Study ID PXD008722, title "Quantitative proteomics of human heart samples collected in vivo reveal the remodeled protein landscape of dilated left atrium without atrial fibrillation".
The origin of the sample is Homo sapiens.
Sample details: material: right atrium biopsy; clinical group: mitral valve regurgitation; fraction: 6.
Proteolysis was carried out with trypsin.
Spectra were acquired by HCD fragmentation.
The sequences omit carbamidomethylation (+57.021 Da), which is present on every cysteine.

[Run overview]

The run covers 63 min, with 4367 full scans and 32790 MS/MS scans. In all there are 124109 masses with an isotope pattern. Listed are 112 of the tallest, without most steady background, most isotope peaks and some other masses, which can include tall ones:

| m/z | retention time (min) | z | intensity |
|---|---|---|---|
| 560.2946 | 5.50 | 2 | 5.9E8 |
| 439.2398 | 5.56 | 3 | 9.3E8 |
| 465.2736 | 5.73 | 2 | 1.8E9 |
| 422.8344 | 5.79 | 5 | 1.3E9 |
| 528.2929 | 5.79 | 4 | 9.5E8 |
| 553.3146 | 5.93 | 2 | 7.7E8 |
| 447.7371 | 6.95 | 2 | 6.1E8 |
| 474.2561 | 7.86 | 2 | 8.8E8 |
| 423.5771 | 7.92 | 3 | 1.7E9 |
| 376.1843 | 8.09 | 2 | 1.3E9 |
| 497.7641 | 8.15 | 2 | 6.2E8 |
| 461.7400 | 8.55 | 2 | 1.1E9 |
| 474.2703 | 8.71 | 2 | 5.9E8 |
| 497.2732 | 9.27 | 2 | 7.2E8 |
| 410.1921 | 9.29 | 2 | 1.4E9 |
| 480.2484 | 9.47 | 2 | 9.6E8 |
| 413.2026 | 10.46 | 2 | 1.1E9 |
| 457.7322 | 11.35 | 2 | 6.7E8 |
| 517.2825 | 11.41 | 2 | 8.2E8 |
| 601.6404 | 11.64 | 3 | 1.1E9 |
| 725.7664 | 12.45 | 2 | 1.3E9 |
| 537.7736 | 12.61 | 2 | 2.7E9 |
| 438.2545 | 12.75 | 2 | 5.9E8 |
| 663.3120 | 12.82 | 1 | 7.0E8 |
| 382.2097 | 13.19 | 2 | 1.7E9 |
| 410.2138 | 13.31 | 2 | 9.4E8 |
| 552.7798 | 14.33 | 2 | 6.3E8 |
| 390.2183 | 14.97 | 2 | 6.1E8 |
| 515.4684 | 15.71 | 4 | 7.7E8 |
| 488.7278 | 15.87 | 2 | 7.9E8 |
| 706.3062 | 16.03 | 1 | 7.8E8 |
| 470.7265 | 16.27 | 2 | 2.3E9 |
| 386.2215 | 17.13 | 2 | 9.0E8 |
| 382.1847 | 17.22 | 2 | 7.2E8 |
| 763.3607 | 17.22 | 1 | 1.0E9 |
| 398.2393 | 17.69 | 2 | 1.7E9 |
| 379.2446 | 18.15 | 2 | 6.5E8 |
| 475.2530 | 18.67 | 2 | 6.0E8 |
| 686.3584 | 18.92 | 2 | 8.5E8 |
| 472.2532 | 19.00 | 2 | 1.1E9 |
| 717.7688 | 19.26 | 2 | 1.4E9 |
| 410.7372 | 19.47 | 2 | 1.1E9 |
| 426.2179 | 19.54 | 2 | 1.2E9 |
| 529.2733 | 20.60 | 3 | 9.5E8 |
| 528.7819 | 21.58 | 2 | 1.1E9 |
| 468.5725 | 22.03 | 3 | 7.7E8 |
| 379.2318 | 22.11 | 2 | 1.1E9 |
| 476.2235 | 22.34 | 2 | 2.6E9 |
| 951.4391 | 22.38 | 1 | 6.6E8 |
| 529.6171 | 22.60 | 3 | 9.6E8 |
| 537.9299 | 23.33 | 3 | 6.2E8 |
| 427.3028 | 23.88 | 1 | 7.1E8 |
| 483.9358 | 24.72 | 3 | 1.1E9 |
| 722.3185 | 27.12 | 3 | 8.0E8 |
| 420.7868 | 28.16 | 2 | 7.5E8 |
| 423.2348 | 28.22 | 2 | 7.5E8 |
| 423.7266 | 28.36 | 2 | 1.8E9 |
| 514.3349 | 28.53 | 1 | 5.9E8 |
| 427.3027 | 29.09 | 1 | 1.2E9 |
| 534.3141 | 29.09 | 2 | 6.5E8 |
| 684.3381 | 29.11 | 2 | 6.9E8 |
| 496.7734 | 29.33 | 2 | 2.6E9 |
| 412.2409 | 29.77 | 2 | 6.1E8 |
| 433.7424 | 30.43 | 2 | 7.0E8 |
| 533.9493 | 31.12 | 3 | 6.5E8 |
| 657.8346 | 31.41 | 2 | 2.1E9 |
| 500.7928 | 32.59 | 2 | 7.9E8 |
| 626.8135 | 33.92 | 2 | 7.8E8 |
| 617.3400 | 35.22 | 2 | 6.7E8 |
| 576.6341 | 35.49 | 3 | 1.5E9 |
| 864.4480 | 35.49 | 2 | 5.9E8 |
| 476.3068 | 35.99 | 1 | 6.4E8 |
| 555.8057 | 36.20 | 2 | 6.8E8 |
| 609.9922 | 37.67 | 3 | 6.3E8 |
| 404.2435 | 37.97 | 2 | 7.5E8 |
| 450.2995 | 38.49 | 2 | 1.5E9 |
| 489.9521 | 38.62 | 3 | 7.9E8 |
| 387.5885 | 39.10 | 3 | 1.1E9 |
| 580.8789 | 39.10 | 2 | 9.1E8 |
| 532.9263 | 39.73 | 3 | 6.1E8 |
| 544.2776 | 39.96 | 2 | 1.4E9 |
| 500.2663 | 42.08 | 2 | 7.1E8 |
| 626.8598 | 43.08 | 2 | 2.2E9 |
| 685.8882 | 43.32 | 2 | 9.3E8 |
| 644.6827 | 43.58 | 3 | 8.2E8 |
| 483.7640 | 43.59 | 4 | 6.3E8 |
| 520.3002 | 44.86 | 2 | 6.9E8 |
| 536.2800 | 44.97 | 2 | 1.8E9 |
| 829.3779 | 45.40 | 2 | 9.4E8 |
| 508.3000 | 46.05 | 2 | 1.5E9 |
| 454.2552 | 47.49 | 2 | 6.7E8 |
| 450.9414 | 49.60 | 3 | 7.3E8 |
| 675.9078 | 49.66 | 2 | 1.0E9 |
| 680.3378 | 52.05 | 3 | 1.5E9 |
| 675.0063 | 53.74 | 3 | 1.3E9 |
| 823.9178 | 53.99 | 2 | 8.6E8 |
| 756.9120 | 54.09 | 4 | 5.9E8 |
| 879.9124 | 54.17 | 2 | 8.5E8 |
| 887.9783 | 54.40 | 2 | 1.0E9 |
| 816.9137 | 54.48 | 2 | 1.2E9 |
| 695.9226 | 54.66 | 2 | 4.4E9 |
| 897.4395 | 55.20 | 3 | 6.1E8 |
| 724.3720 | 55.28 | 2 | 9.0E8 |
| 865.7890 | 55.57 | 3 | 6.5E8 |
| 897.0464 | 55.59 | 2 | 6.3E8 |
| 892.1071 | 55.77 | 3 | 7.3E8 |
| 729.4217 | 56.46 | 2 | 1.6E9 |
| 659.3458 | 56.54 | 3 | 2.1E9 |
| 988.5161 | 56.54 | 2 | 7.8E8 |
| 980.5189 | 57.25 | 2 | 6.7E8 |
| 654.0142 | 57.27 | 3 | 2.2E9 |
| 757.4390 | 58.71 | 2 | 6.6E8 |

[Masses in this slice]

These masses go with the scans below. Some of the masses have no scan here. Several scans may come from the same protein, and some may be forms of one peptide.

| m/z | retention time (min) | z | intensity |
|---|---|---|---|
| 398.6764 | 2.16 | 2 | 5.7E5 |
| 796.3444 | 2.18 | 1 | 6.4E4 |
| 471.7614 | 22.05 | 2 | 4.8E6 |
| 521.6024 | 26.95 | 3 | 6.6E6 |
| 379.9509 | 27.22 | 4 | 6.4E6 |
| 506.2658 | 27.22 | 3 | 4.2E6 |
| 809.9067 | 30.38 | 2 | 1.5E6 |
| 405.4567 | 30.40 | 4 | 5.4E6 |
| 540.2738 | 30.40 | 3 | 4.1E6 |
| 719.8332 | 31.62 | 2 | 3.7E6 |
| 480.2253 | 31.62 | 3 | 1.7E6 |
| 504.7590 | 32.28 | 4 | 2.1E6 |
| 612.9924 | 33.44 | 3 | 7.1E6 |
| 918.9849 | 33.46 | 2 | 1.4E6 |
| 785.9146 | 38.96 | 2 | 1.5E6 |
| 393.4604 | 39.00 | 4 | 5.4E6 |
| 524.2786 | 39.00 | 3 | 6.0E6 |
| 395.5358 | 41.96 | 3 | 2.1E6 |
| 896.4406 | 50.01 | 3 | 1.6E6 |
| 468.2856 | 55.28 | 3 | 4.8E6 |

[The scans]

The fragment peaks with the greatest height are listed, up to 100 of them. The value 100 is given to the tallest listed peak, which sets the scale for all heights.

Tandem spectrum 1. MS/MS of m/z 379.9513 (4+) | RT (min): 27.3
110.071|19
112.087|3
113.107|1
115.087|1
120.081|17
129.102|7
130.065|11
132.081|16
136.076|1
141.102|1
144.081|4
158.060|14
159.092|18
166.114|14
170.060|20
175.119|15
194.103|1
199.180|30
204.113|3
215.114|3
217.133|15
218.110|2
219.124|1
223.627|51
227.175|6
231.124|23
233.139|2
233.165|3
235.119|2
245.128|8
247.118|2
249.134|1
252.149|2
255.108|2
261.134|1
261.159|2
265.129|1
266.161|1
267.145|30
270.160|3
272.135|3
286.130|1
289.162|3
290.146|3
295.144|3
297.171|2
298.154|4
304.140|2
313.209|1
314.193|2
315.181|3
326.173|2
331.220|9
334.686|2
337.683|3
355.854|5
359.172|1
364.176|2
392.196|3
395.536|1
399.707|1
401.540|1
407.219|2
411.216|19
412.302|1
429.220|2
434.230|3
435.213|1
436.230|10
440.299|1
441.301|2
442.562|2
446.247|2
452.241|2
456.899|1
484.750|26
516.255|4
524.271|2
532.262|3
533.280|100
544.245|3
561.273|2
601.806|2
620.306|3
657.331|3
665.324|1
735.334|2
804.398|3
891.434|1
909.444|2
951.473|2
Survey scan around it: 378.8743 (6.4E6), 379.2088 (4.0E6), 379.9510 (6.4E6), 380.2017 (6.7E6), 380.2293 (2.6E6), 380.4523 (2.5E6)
Peak assignments: {"110.071": "imm(H)", "112.087": "imm(R-17)", "120.081": "imm(F)", "159.092": "imm(W)", "166.114": "y2^2", "175.119": "y1", "215.114": "y3-17^2", "217.133": "int PF-28", "218.110": "b3-17^2", "223.627": "y3^2", "233.165": "int FL-28", "235.119": "int HP", "245.128": "int PF", "261.159": "int FL", "266.161": "int KH", "272.135": "y4-18^2", "295.144": "int FF", "297.171": "b2-18", "298.154": "b2-17", "313.209": "y2-18", "314.193": "y2-17", "315.181": "b2", "331.220": "y2", "337.683": "y5^2", "355.854": "y8^3", "392.196": "int PFF", "401.540": "y9^3", "411.216": "y6^2", "429.220": "y3-17", "434.230": "b3-18", "435.213": "b3-17", "446.247": "y3", "452.241": "b3", "484.750": "y7^2", "524.271": "y8-18^2", "532.262": "b4-17", "533.280": "y8^2", "544.245": "y4-17", "561.273": "y4", "601.806": "y9^2", "620.306": "int PFFLD", "657.331": "y5-17", "735.334": "int PFFLDD", "804.398": "y6-17", "951.473": "y7-17"}
Proposed sequence: WKHPFFLDDRR (98%)
Source protein: Acid ceramidase (ASAH1, Q13510)

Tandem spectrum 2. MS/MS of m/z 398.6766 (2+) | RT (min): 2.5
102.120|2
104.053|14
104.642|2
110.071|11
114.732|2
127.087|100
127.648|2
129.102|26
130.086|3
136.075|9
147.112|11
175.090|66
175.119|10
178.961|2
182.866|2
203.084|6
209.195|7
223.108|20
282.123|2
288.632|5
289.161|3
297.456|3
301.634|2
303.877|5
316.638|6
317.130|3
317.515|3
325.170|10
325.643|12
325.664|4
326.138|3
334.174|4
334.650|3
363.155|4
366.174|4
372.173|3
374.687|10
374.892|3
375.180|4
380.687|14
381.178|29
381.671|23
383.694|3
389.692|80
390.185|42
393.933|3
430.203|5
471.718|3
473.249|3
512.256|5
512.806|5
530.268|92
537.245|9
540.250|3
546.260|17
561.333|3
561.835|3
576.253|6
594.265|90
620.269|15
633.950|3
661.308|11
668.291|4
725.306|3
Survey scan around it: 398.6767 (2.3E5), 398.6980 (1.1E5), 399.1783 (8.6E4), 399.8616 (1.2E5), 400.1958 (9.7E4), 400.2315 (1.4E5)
Peak assignments: {"104.053": "imm(M)", "175.090": "a2", "175.119": "y1", "203.084": "b2", "288.632": "y5-18^2", "289.161": "y2", "363.155": "y6^2", "473.249": "y4-64", "530.268": "y5-64", "537.245": "y4", "576.253": "y5-18", "594.265": "y5", "661.308": "y6-64", "725.306": "y6"}
Proposed sequence: AMGTM(+15.99)NR (99%)
Source protein: Charged multivesicular body protein 2a (CHMP2A, O43633)

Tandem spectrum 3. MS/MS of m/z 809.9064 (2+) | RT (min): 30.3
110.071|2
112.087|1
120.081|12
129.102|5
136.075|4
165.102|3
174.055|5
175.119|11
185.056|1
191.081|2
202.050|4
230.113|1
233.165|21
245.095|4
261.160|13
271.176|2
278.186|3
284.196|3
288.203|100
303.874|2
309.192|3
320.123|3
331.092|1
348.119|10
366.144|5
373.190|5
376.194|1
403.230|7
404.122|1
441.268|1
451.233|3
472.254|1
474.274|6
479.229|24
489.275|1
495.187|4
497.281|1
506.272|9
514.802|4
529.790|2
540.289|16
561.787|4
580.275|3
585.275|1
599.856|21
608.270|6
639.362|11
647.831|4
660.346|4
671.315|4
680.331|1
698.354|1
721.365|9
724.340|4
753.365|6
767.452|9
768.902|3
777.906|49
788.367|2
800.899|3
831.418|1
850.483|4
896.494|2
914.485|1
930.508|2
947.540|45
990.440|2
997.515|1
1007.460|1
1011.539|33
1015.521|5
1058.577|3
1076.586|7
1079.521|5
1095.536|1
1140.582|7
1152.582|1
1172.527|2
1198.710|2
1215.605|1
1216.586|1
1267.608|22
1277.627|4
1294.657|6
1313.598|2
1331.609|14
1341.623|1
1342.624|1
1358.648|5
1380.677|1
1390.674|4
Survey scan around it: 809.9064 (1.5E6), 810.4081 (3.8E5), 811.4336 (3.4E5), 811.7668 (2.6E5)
Peak assignments: {"110.071": "imm(H)", "112.087": "imm(R-17)", "120.081": "imm(F)", "175.119": "y1", "233.165": "a2", "245.095": "int PM(+15.99)", "261.160": "b2", "271.176": "y2-17", "288.203": "y2", "320.123": "int W(+31.99)E-28", "348.119": "int W(+31.99)E", "366.144": "int FW(+31.99)", "373.190": "int PM(+15.99)K", "403.230": "y3", "451.233": "a3", "474.274": "y8-64^2", "479.229": "b3", "495.187": "int FW(+31.99)E", "506.272": "y8^2", "540.289": "y4", "561.787": "y9-18^2", "580.275": "a4", "608.270": "b4", "639.362": "y5", "671.315": "y10-17^2", "721.365": "y11-64^2", "724.340": "int PM(+15.99)KVHD", "753.365": "y11^2", "767.452": "y6", "777.906": "parent-64^2", "800.899": "parent-18^2", "850.483": "y7-64", "914.485": "y7", "947.540": "y8-64", "1011.539": "y8", "1015.521": "b8-64", "1076.586": "y9-64", "1079.521": "b8", "1140.582": "y9", "1152.582": "b9-64", "1216.586": "b9", "1267.608": "b10-64", "1294.657": "y10-64", "1313.598": "b10-18", "1331.609": "b10", "1341.623": "y10-17", "1342.624": "y10-17 iso1", "1358.648": "y10"}
Proposed sequence: LFW(+31.99)EPM(+15.99)KVHDIR (90%)
Source protein: Glutathione peroxidase 3 (GPX3, P22352) (or a close relative)

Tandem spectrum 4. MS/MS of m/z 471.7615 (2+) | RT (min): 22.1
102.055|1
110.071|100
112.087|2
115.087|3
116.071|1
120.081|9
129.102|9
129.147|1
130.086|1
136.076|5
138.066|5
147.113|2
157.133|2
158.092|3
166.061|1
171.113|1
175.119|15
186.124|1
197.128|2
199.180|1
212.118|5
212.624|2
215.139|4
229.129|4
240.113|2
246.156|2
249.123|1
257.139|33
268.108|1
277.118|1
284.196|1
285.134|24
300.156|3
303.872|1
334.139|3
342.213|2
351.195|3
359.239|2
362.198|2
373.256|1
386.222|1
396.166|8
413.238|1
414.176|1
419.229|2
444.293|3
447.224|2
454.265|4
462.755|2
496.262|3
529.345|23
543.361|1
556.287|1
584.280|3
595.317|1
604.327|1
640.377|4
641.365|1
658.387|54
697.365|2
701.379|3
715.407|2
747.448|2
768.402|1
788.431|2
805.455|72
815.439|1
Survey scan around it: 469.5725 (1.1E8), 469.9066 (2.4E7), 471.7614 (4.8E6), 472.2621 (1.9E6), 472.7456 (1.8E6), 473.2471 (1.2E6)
Peak assignments: {"102.055": "imm(E)", "110.071": "imm(H)", "112.087": "imm(R-17)", "120.081": "imm(F)", "158.092": "y1-17", "171.113": "int GL", "175.119": "y1", "229.129": "y2-17", "246.156": "y2", "249.123": "int FE-28", "257.139": "a2", "277.118": "int FE", "284.196": "int GLI", "285.134": "b2", "300.156": "int EGL", "334.139": "int FEG", "342.213": "y3-17", "359.239": "y3", "396.166": "b3-18", "413.238": "int EGLI", "414.176": "b3", "447.224": "int FEGL", "462.755": "parent-18^2", "529.345": "y5", "556.287": "a5", "584.280": "b5", "640.377": "y6-18", "641.365": "y6-17", "658.387": "y6", "697.365": "b6", "768.402": "b7", "788.431": "y7-17", "805.455": "y7"}
Proposed sequence: HFEGLIAR (99%)
Source protein: Exocyst complex component 1 (EXOC1, Q9NV70)

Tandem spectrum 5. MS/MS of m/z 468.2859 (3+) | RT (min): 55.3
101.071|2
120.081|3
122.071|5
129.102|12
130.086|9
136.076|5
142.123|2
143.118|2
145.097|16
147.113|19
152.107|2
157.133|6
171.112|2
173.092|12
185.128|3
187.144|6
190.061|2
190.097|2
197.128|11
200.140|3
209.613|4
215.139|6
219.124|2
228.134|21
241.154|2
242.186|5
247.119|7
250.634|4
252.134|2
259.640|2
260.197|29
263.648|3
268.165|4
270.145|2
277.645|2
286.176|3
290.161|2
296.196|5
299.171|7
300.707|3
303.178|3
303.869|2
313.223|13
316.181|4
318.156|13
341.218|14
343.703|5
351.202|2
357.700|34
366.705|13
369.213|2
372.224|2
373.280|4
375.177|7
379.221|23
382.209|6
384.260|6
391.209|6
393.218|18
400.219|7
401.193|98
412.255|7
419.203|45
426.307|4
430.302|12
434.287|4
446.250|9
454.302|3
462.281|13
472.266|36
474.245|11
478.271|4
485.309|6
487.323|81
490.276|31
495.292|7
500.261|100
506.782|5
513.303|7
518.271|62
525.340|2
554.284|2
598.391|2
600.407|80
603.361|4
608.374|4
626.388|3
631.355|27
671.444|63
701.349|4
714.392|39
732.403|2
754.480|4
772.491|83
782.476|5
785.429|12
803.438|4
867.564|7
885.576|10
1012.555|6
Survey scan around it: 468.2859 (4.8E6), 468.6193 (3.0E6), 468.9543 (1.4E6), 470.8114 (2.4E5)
Peak assignments: {"101.071": "a1", "129.102": "y1-18", "130.086": "y1-17", "136.076": "imm(Y)", "147.113": "y1", "187.144": "y3^2", "242.186": "y2-18", "260.197": "y2", "300.707": "y5^2", "373.280": "y3", "393.218": "b6-18^2", "462.281": "parent-18^3", "506.782": "b8-18^2", "600.407": "y5", "785.429": "b6-18", "803.438": "b6", "1012.555": "b8-18"}
Proposed sequence: QYIRELNLIIK (50%)
Source protein: Son of sevenless homolog 1 (SOS1, Q07889), if the peptide is right

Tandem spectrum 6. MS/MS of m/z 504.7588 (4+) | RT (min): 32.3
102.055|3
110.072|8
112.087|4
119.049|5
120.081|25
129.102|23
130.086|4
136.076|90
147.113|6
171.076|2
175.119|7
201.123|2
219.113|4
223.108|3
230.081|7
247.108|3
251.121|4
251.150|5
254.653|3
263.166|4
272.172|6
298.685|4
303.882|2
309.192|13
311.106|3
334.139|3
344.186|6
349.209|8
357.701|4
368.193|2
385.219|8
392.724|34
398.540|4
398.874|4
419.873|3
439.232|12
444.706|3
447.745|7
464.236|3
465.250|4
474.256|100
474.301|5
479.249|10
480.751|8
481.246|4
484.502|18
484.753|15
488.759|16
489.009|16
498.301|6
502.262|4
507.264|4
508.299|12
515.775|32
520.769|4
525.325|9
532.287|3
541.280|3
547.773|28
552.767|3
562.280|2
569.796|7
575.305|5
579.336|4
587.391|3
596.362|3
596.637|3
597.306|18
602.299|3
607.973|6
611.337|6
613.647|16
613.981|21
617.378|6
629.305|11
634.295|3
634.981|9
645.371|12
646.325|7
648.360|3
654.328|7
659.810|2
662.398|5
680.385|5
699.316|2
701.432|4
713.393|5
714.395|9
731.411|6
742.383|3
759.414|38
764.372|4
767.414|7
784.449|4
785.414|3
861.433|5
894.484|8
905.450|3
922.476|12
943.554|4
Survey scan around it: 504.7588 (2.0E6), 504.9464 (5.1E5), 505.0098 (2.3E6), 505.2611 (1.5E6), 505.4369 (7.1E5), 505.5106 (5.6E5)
Peak assignments: {"112.087": "imm(R-17)", "120.081": "imm(F)", "136.076": "imm(Y)", "175.119": "y1", "201.123": "a2", "254.653": "y4-17^2", "263.166": "y4^2", "272.172": "y2", "298.685": "y5^2", "311.106": "int YM(+15.99)", "349.209": "y6^2", "368.193": "b3-17", "385.219": "b3", "392.724": "y7^2", "419.873": "y10^3", "465.250": "y8-18^2", "474.256": "y8^2", "488.759": "parent-64^4", "489.009": "parent-64^4 iso1", "498.301": "b4", "508.299": "y4-17", "515.775": "y9-64^2", "525.325": "y4", "532.287": "int DRLF", "547.773": "y9^2", "579.336": "y5-17", "596.362": "y5", "596.637": "y14^3", "597.306": "y10-64^2", "617.378": "a5", "629.305": "y10^2", "634.981": "y15^3", "645.371": "b5", "680.385": "y6-17", "742.383": "b6-17", "759.414": "b6", "767.414": "y7-17", "784.449": "y7", "894.484": "a7", "905.450": "b7-17", "922.476": "b7"}
Proposed sequence: IDRLFNYM(+15.99)YSTAPRPR (99%)
Source protein: [Pyruvate dehydrogenase (acetyl-transferring)] kinase isozyme 1, mitochondrial (PDK1, Q15118)
Likely also present: YKFMELNLAQKK, 3+, precursor 504.95. Ions: y1 147.113, b3 439.232, y4 474.301, y5 587.391, b5 699.316, y6 701.432, y8 943.554

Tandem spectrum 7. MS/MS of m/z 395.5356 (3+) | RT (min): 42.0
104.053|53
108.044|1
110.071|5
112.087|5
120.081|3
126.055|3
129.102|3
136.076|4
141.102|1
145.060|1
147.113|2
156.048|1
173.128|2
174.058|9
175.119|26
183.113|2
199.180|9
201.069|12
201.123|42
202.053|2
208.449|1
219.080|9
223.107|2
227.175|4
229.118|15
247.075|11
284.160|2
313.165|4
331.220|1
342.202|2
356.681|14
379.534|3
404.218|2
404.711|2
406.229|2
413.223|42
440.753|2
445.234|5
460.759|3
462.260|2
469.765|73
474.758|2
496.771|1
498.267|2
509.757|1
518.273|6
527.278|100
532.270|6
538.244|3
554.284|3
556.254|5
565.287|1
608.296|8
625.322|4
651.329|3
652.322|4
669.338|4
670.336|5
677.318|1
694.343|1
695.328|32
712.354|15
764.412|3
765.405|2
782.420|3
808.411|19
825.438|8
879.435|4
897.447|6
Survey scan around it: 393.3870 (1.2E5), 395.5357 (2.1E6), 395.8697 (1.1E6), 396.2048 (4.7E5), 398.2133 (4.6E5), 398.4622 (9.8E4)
Peak assignments: {"104.053": "imm(M)", "112.087": "imm(R-17)", "136.076": "imm(Y)", "173.128": "int LS-28", "175.119": "y1", "183.113": "int LS-18", "199.180": "int IL-28", "201.123": "int LS", "219.080": "a2", "227.175": "int IL", "229.118": "int DI", "247.075": "b2", "313.165": "y4^2", "331.220": "y2", "342.202": "int DIL", "356.681": "y5^2", "404.218": "y6-18^2", "404.711": "y6-17^2", "413.223": "y6^2", "445.234": "y3-17", "460.759": "y7-18^2", "462.260": "y3", "469.765": "y7^2", "518.273": "y8-18^2", "527.278": "y8^2", "538.244": "int SYMR", "608.296": "y4-17", "625.322": "y4", "694.343": "y5-18", "695.328": "y5-17", "712.354": "y5", "808.411": "y6-17", "825.438": "y6"}
Proposed sequence: MDILSYMRR (99%)
Source protein: Glutathione peroxidase 3 (GPX3, P22352)

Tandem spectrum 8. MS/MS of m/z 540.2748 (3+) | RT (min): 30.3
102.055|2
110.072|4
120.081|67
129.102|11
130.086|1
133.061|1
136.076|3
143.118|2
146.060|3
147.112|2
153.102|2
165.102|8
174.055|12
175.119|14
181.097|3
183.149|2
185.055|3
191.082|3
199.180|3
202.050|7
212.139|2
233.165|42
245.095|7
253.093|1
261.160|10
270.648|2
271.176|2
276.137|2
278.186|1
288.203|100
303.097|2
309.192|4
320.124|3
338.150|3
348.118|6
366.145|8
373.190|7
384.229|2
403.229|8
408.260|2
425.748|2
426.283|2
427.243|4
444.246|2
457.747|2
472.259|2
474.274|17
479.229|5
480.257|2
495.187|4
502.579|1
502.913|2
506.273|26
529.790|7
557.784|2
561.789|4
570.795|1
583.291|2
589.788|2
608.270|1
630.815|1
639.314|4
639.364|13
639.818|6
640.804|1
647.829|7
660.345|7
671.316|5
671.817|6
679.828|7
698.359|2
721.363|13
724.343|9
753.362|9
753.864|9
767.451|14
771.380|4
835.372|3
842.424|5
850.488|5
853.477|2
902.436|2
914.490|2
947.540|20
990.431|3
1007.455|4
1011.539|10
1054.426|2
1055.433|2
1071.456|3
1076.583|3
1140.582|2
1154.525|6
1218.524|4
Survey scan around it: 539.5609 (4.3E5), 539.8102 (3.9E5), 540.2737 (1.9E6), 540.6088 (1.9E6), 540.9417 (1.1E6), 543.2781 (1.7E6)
Same neutral mass as scan 3, in a different charge state and at about the same time. Shared peaks include that scan's y2, y3, y6, y7, y8, y8^2, y9 and y11^2.
Peak assignments: {"102.055": "imm(E)", "110.072": "imm(H)", "120.081": "imm(F)", "175.119": "y1", "233.165": "a2", "245.095": "int PM(+15.99)", "253.093": "int HD", "261.160": "b2", "270.648": "y4^2", "271.176": "y2-17", "276.137": "int M(+15.99)K", "288.203": "y2", "320.124": "int W(+31.99)E-28", "338.150": "int FW(+31.99)-28", "348.118": "int W(+31.99)E", "366.145": "int FW(+31.99)", "373.190": "int PM(+15.99)K", "384.229": "y6^2", "403.229": "y3", "425.748": "y7-64^2", "457.747": "y7^2", "472.259": "int PM(+15.99)KV", "474.274": "y8-64^2", "479.229": "b3", "480.257": "int KVHD", "495.187": "int FW(+31.99)E", "502.579": "y11^3", "502.913": "y11^3 iso1", "506.273": "y8^2", "561.789": "y9-18^2", "570.795": "y9^2", "608.270": "b4", "647.829": "y10-64^2", "671.316": "y10-17^2", "671.817": "y10-17^2 iso1", "679.828": "y10^2", "721.363": "y11-64^2", "724.343": "int PM(+15.99)KVHD", "753.362": "y11^2", "753.864": "y11^2 iso1", "767.451": "y6", "850.488": "y7-64", "914.490": "y7", "947.540": "y8-64", "1011.539": "y8", "1076.583": "y9-64", "1140.582": "y9"}
Proposed sequence: LFW(+31.99)EPM(+15.99)KVHDIR (90%)
Source protein: Glutathione peroxidase 3 (GPX3, P22352) (or a close relative)

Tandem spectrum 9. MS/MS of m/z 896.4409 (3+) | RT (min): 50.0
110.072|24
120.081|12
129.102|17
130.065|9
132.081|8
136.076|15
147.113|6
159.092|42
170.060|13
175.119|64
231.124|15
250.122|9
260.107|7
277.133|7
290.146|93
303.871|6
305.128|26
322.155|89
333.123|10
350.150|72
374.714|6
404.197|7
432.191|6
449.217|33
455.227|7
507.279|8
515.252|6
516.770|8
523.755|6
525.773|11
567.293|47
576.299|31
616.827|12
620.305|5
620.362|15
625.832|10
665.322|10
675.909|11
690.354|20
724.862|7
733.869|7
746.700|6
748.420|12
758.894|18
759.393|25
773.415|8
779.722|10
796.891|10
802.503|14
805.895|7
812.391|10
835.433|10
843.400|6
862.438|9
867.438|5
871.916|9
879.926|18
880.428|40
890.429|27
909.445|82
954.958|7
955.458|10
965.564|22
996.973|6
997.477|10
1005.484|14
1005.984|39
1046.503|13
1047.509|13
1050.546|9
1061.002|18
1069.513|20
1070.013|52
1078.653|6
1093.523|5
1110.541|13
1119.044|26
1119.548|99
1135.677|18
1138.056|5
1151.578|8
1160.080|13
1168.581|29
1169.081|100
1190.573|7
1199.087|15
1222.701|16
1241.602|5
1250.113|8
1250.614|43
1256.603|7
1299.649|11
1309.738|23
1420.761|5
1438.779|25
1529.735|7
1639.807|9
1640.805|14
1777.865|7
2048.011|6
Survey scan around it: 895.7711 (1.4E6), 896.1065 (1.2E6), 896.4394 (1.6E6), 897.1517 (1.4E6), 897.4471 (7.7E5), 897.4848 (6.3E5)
Peak assignments: {"110.072": "imm(H)", "120.081": "imm(F)", "136.076": "imm(Y)", "159.092": "imm(W)", "175.119": "y1", "290.146": "y2", "322.155": "a2", "350.150": "b2", "449.217": "b3", "455.227": "y7^2", "523.755": "y8^2", "620.305": "int PFFLD", "665.322": "y5", "758.894": "y11^2", "759.393": "y11^2 iso1", "812.391": "y6", "879.926": "b13-18^2", "880.428": "b13-17^2", "909.445": "y7", "954.958": "y14^2", "955.458": "y14^2 iso1", "996.973": "y15-17^2", "997.477": "y15-17^2 iso1", "1005.484": "y15^2", "1005.984": "y15^2 iso1", "1046.503": "y8", "1047.509": "y8 iso1", "1061.002": "y16-17^2", "1069.513": "y16^2", "1070.013": "y16^2 iso1", "1110.541": "y17-17^2", "1119.044": "y17^2", "1119.548": "y17^2 iso1", "1168.581": "y18^2", "1169.081": "y18^2 iso1", "1241.602": "y19-17^2", "1250.113": "y19^2", "1250.614": "y19^2 iso1", "1639.807": "b12", "1640.805": "b12 iso1"}
Proposed sequence: WYVVQTNYDRWKHPFFLDDR isolated at M+2 (99%)
Source protein: Acid ceramidase (ASAH1, Q13510)

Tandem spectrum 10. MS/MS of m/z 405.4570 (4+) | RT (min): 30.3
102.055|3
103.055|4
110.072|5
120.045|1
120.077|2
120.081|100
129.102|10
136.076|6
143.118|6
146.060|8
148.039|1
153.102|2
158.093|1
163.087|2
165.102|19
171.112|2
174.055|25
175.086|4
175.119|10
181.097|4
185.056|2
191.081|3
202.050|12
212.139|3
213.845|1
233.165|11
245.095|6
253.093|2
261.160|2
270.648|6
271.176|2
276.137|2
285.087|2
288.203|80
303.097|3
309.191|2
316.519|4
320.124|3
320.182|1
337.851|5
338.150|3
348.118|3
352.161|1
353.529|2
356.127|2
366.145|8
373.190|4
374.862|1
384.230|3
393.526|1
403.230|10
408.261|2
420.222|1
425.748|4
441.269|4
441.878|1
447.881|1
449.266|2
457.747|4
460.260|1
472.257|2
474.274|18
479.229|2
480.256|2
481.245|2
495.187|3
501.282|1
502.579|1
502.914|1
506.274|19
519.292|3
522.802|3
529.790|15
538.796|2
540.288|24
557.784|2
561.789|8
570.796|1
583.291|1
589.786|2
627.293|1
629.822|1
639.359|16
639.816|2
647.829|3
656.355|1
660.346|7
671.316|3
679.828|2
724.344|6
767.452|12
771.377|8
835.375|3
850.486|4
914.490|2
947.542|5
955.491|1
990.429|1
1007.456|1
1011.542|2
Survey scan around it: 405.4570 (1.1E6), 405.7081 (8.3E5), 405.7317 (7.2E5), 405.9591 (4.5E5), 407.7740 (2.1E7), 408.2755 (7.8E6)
Same neutral mass as scan 3, at another charge and at about the same time. Shared peaks include that scan's y2, y3, y4, y5, y6, y7, y8 and y8^2.
Peak assignments: {"102.055": "imm(E)", "110.072": "imm(H)", "120.081": "imm(F)", "158.093": "y1-17", "175.119": "y1", "233.165": "a2", "245.095": "int PM(+15.99)", "253.093": "int HD", "261.160": "b2", "270.648": "y4^2", "271.176": "y2-17", "276.137": "int M(+15.99)K", "288.203": "y2", "320.124": "int W(+31.99)E-28", "320.182": "y5^2", "337.851": "y8^3", "338.150": "int FW(+31.99)-28", "348.118": "int W(+31.99)E", "352.161": "int VHD", "366.145": "int FW(+31.99)", "373.190": "int PM(+15.99)K", "384.230": "y6^2", "403.230": "y3", "425.748": "y7-64^2", "457.747": "y7^2", "472.257": "int PM(+15.99)KV", "474.274": "y8-64^2", "479.229": "b3", "480.256": "int KVHD", "495.187": "int FW(+31.99)E", "502.579": "y11^3", "502.914": "y11^3 iso1", "506.274": "y8^2", "538.796": "y9-64^2", "540.288": "y4", "561.789": "y9-18^2", "570.796": "y9^2", "639.359": "y5", "647.829": "y10-64^2", "671.316": "y10-17^2", "679.828": "y10^2", "724.344": "int PM(+15.99)KVHD", "767.452": "y6", "850.486": "y7-64", "914.490": "y7", "947.542": "y8-64", "1011.542": "y8"}
Proposed sequence: LFW(+31.99)EPM(+15.99)KVHDIR (90%)
Source protein: Glutathione peroxidase 3 (GPX3, P22352) (or a close relative)

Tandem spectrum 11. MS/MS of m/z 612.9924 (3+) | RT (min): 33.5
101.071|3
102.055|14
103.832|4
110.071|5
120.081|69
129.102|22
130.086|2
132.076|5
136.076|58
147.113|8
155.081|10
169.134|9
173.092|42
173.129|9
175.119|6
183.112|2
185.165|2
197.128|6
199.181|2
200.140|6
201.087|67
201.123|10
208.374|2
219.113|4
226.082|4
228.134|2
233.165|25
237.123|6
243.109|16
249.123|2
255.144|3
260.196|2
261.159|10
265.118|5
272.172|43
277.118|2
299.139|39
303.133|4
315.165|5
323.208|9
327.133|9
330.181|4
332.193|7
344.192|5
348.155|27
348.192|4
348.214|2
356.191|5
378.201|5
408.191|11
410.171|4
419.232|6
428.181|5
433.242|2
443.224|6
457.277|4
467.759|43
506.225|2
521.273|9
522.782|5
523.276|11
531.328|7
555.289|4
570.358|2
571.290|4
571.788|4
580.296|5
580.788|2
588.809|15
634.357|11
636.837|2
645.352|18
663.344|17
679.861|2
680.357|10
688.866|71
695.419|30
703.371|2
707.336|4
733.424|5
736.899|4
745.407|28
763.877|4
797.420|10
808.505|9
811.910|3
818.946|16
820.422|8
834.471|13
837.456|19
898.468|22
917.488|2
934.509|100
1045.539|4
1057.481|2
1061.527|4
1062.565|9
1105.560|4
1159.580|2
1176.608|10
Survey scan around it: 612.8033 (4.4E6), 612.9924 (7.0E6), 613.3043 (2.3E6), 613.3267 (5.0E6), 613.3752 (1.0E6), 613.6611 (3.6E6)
Peak assignments: {"101.071": "imm(Q)", "102.055": "imm(E)", "120.081": "imm(F)", "155.081": "int GP", "173.092": "a2", "173.129": "int LS-28", "175.119": "y1", "183.112": "int LS-18", "200.140": "int LN-28", "201.087": "b2", "201.123": "int LS", "228.134": "int LN", "233.165": "int FL-28", "243.109": "int NQ", "249.123": "int EF-28", "255.144": "y2-17", "261.159": "int FL", "272.172": "y2", "277.118": "int EF", "315.165": "int SLN", "323.208": "int PPK", "330.181": "int FLS-18", "348.155": "b3", "348.192": "int FLS", "356.191": "int LNQ", "419.232": "y8^2", "443.224": "b4-18", "467.759": "y9^2", "522.782": "y10-18^2", "523.276": "y10-17^2", "555.289": "y5", "580.296": "y11-17^2", "588.809": "y11^2", "636.837": "y12-17^2", "645.352": "y12^2", "679.861": "y13-18^2", "680.357": "y13-17^2", "688.866": "y13^2", "736.899": "y14-17^2", "745.407": "y14^2", "818.946": "y15^2", "820.422": "y8-17", "837.456": "y8", "917.488": "y9-17", "934.509": "y9", "1045.539": "y10-17", "1062.565": "y10", "1159.580": "y11-17", "1176.608": "y11"}
Proposed sequence: AEFLSLNQPPKGGPEPR (99%)
Source protein: Inactive phospholipid phosphatase 7 (PLPP7, Q8NBV4)
Likely also present: YYTYLIM(+15.99)NK, 2+, precursor 612.80. Ions: y1 147.113, b2 327.133, y3 408.191, b3 428.181, y4 521.273, y5 634.357, y6 797.420, y7 898.468, y8 1061.527

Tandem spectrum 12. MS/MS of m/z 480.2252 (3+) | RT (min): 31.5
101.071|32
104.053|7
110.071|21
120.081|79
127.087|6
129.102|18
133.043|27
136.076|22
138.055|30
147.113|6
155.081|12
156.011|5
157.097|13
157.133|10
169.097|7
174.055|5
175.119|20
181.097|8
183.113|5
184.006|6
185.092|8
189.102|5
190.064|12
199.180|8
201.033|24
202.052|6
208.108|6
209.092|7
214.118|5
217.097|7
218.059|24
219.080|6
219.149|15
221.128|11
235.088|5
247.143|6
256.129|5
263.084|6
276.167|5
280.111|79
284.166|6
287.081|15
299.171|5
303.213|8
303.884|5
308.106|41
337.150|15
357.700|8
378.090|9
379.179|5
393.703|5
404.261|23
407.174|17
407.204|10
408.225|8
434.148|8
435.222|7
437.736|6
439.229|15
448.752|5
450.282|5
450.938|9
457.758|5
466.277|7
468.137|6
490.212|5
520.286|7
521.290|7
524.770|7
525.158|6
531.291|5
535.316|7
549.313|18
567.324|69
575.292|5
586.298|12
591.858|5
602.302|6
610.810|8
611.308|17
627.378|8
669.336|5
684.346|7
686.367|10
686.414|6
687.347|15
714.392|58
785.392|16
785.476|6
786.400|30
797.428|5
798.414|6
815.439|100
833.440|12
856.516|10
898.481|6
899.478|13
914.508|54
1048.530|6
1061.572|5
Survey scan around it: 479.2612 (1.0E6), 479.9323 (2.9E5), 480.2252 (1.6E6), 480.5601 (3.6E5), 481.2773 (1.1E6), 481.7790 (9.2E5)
Peak assignments: {"120.081": "imm(F)", "129.102": "y1-18", "133.043": "imm(C(cam))", "136.076": "imm(Y)", "147.113": "y1", "190.064": "a2", "218.059": "b2", "219.149": "int FV-28", "247.143": "int FV", "280.111": "int CF-28", "284.166": "y4^2", "303.213": "y2", "308.106": "int CF", "357.700": "y5^2", "378.090": "b3", "404.261": "y3", "407.174": "int CFV", "408.225": "y6^2", "448.752": "y7-18^2", "457.758": "y7^2", "468.137": "int CCF", "525.158": "b4", "531.291": "y8^2", "549.313": "y4-18", "567.324": "y4", "602.302": "y9-18^2", "611.308": "y9^2", "714.392": "y5", "797.428": "y6-18", "798.414": "y6-17", "815.439": "y6", "914.508": "y7", "1061.572": "y8"}
Proposed sequence: GCCFVTFYTRK (99%)
Source protein: CUGBP Elav-like family member 1 (CELF1, Q92879) (or a close relative)

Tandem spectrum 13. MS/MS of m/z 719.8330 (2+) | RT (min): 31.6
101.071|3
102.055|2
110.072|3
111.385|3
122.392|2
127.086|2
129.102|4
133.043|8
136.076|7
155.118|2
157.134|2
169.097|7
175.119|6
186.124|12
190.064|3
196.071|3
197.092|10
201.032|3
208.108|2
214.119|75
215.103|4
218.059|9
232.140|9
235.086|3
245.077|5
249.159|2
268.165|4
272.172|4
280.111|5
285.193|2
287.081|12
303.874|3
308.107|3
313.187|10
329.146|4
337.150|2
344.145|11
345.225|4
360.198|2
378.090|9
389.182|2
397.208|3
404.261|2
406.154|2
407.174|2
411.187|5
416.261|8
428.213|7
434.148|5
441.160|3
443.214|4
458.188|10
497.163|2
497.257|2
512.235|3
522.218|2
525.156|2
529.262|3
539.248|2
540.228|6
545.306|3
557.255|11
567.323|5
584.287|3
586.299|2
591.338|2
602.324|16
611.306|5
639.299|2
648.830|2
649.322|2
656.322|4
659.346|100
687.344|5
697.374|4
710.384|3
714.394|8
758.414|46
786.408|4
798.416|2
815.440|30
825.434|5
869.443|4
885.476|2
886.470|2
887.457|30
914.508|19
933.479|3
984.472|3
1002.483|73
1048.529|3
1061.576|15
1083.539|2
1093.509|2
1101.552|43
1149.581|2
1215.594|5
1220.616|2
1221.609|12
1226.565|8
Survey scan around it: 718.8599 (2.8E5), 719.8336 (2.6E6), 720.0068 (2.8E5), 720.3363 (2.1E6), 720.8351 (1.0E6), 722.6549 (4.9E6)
The same neutral mass as scan 12, at another charge and at about the same time. The peaks in common include that scan's b4, y3, y4, y5, y6, y7, y8 and y9^2.
Peak assignments: {"129.102": "y1-18", "133.043": "imm(C(cam))", "136.076": "imm(Y)", "190.064": "a2", "218.059": "b2", "378.090": "b3", "404.261": "y3", "497.163": "a4", "525.156": "b4", "567.323": "y4", "611.306": "y9^2", "714.394": "y5", "798.416": "y6-17", "815.440": "y6", "914.508": "y7", "1061.576": "y8", "1221.609": "y9"}
Proposed sequence: GCCFVTFYTRK (99%)
Source protein: CUGBP Elav-like family member 1 (CELF1, Q92879) (or a close relative)

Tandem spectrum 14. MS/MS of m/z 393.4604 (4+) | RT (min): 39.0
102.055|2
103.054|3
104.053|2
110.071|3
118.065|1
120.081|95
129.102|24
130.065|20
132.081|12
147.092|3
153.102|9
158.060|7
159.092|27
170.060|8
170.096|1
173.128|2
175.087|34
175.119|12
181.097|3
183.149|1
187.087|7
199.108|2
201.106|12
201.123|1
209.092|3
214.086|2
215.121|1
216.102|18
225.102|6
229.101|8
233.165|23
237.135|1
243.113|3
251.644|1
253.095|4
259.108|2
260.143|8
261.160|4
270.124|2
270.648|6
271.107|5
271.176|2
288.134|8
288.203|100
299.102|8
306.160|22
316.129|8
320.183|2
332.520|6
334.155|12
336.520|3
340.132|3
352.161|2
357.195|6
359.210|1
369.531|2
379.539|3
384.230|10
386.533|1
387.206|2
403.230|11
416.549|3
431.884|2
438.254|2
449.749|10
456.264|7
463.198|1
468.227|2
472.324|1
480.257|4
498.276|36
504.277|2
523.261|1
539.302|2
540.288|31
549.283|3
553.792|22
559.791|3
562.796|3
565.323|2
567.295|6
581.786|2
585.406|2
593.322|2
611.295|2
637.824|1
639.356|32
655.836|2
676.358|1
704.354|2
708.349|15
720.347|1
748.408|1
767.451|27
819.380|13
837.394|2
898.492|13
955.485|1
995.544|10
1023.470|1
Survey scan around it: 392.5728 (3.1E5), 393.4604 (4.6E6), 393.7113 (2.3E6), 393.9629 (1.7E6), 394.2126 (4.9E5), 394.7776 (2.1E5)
Relative to scan 3, this peptide measures about 47.99 Da lighter. The peaks in common include scan 3's b2, y1, y2, y3, y4, y5 and y6.
Peak assignments: {"102.055": "imm(E)", "104.053": "imm(M)", "110.071": "imm(H)", "120.081": "imm(F)", "159.092": "imm(W)", "175.119": "y1", "201.106": "int PM-28", "229.101": "int PM", "233.165": "a2", "237.135": "int VH", "253.095": "int HD", "260.143": "int MK", "261.160": "b2", "270.648": "y4^2", "271.176": "y2-17", "288.134": "int WE-28", "288.203": "y2", "306.160": "int FW-28", "316.129": "int WE", "320.183": "y5^2", "332.520": "y8^3", "334.155": "int FW", "352.161": "int VHD", "357.195": "int PMK", "359.210": "int MKV", "384.230": "y6^2", "403.230": "y3", "449.749": "y7^2", "456.264": "int PMKV", "463.198": "int FWE", "480.257": "int KVHD", "498.276": "y8^2", "523.261": "y4-17", "540.288": "y4", "553.792": "y9-18^2", "562.796": "y9^2", "593.322": "int PMKVH", "639.356": "y5", "655.836": "y10^2", "708.349": "int PMKVHD", "767.451": "y6", "898.492": "y7", "995.544": "y8"}
Proposed sequence: LFWEPMKVHDIR (99%)
Source protein: Glutathione peroxidase 3 (GPX3, P22352) (or a close relative)

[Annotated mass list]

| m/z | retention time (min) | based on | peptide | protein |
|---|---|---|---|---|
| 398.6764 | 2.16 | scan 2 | AMGTM(+15.99)NR | CHMP2A |
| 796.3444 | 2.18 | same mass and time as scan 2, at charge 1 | AMGTM(+15.99)NR | CHMP2A |
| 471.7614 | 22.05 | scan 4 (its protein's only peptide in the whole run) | HFEGLIAR | EXOC1 (rests on one peptide) |
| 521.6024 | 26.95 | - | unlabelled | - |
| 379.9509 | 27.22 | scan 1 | WKHPFFLDDRR | ASAH1 |
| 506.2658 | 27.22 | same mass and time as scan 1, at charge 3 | WKHPFFLDDRR | ASAH1 |
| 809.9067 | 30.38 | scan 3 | LFW(+31.99)EPM(+15.99)KVHDIR | GPX3 (or a close relative) |
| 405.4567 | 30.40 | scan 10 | LFW(+31.99)EPM(+15.99)KVHDIR | GPX3 (or a close relative) |
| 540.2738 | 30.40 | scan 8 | LFW(+31.99)EPM(+15.99)KVHDIR | GPX3 (or a close relative) |
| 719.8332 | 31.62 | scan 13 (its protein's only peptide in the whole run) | GCCFVTFYTRK | CELF1 (or a close relative) (rests on one peptide) |
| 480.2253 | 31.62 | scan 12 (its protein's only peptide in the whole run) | GCCFVTFYTRK | CELF1 (or a close relative) (rests on one peptide) |
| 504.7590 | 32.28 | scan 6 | IDRLFNYM(+15.99)YSTAPRPR | PDK1 |
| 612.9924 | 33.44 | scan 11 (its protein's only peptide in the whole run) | AEFLSLNQPPKGGPEPR | PLPP7 (rests on one peptide) |
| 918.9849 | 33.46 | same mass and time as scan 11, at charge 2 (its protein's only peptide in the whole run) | AEFLSLNQPPKGGPEPR | PLPP7 (rests on one peptide) |
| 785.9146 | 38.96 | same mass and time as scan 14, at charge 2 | LFWEPMKVHDIR | GPX3 (or a close relative) |
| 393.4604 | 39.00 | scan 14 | LFWEPMKVHDIR | GPX3 (or a close relative) |
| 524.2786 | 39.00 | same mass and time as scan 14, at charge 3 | LFWEPMKVHDIR | GPX3 (or a close relative) |
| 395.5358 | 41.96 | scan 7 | MDILSYMRR | GPX3 |
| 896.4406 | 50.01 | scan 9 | WYVVQTNYDRWKHPFFLDDR isolated at M+2 | ASAH1 |
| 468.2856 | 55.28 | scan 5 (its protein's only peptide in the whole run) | QYIRELNLIIK (only a guess) | SOS1, if the peptide is right (rests on one peptide) |

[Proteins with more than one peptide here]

- Scans 1 and 9: 2 peptides of Acid ceramidase (ASAH1, Q13510). These scans cover residues 314-334 of its 395 residues.
- Scans 3, 7, 8, 10 and 14: 2 peptides of Glutathione peroxidase 3 (GPX3, P22352). These scans cover residues 169-180 and 209-217 of its 226 residues. 1 of the peptides could also come from a close relative.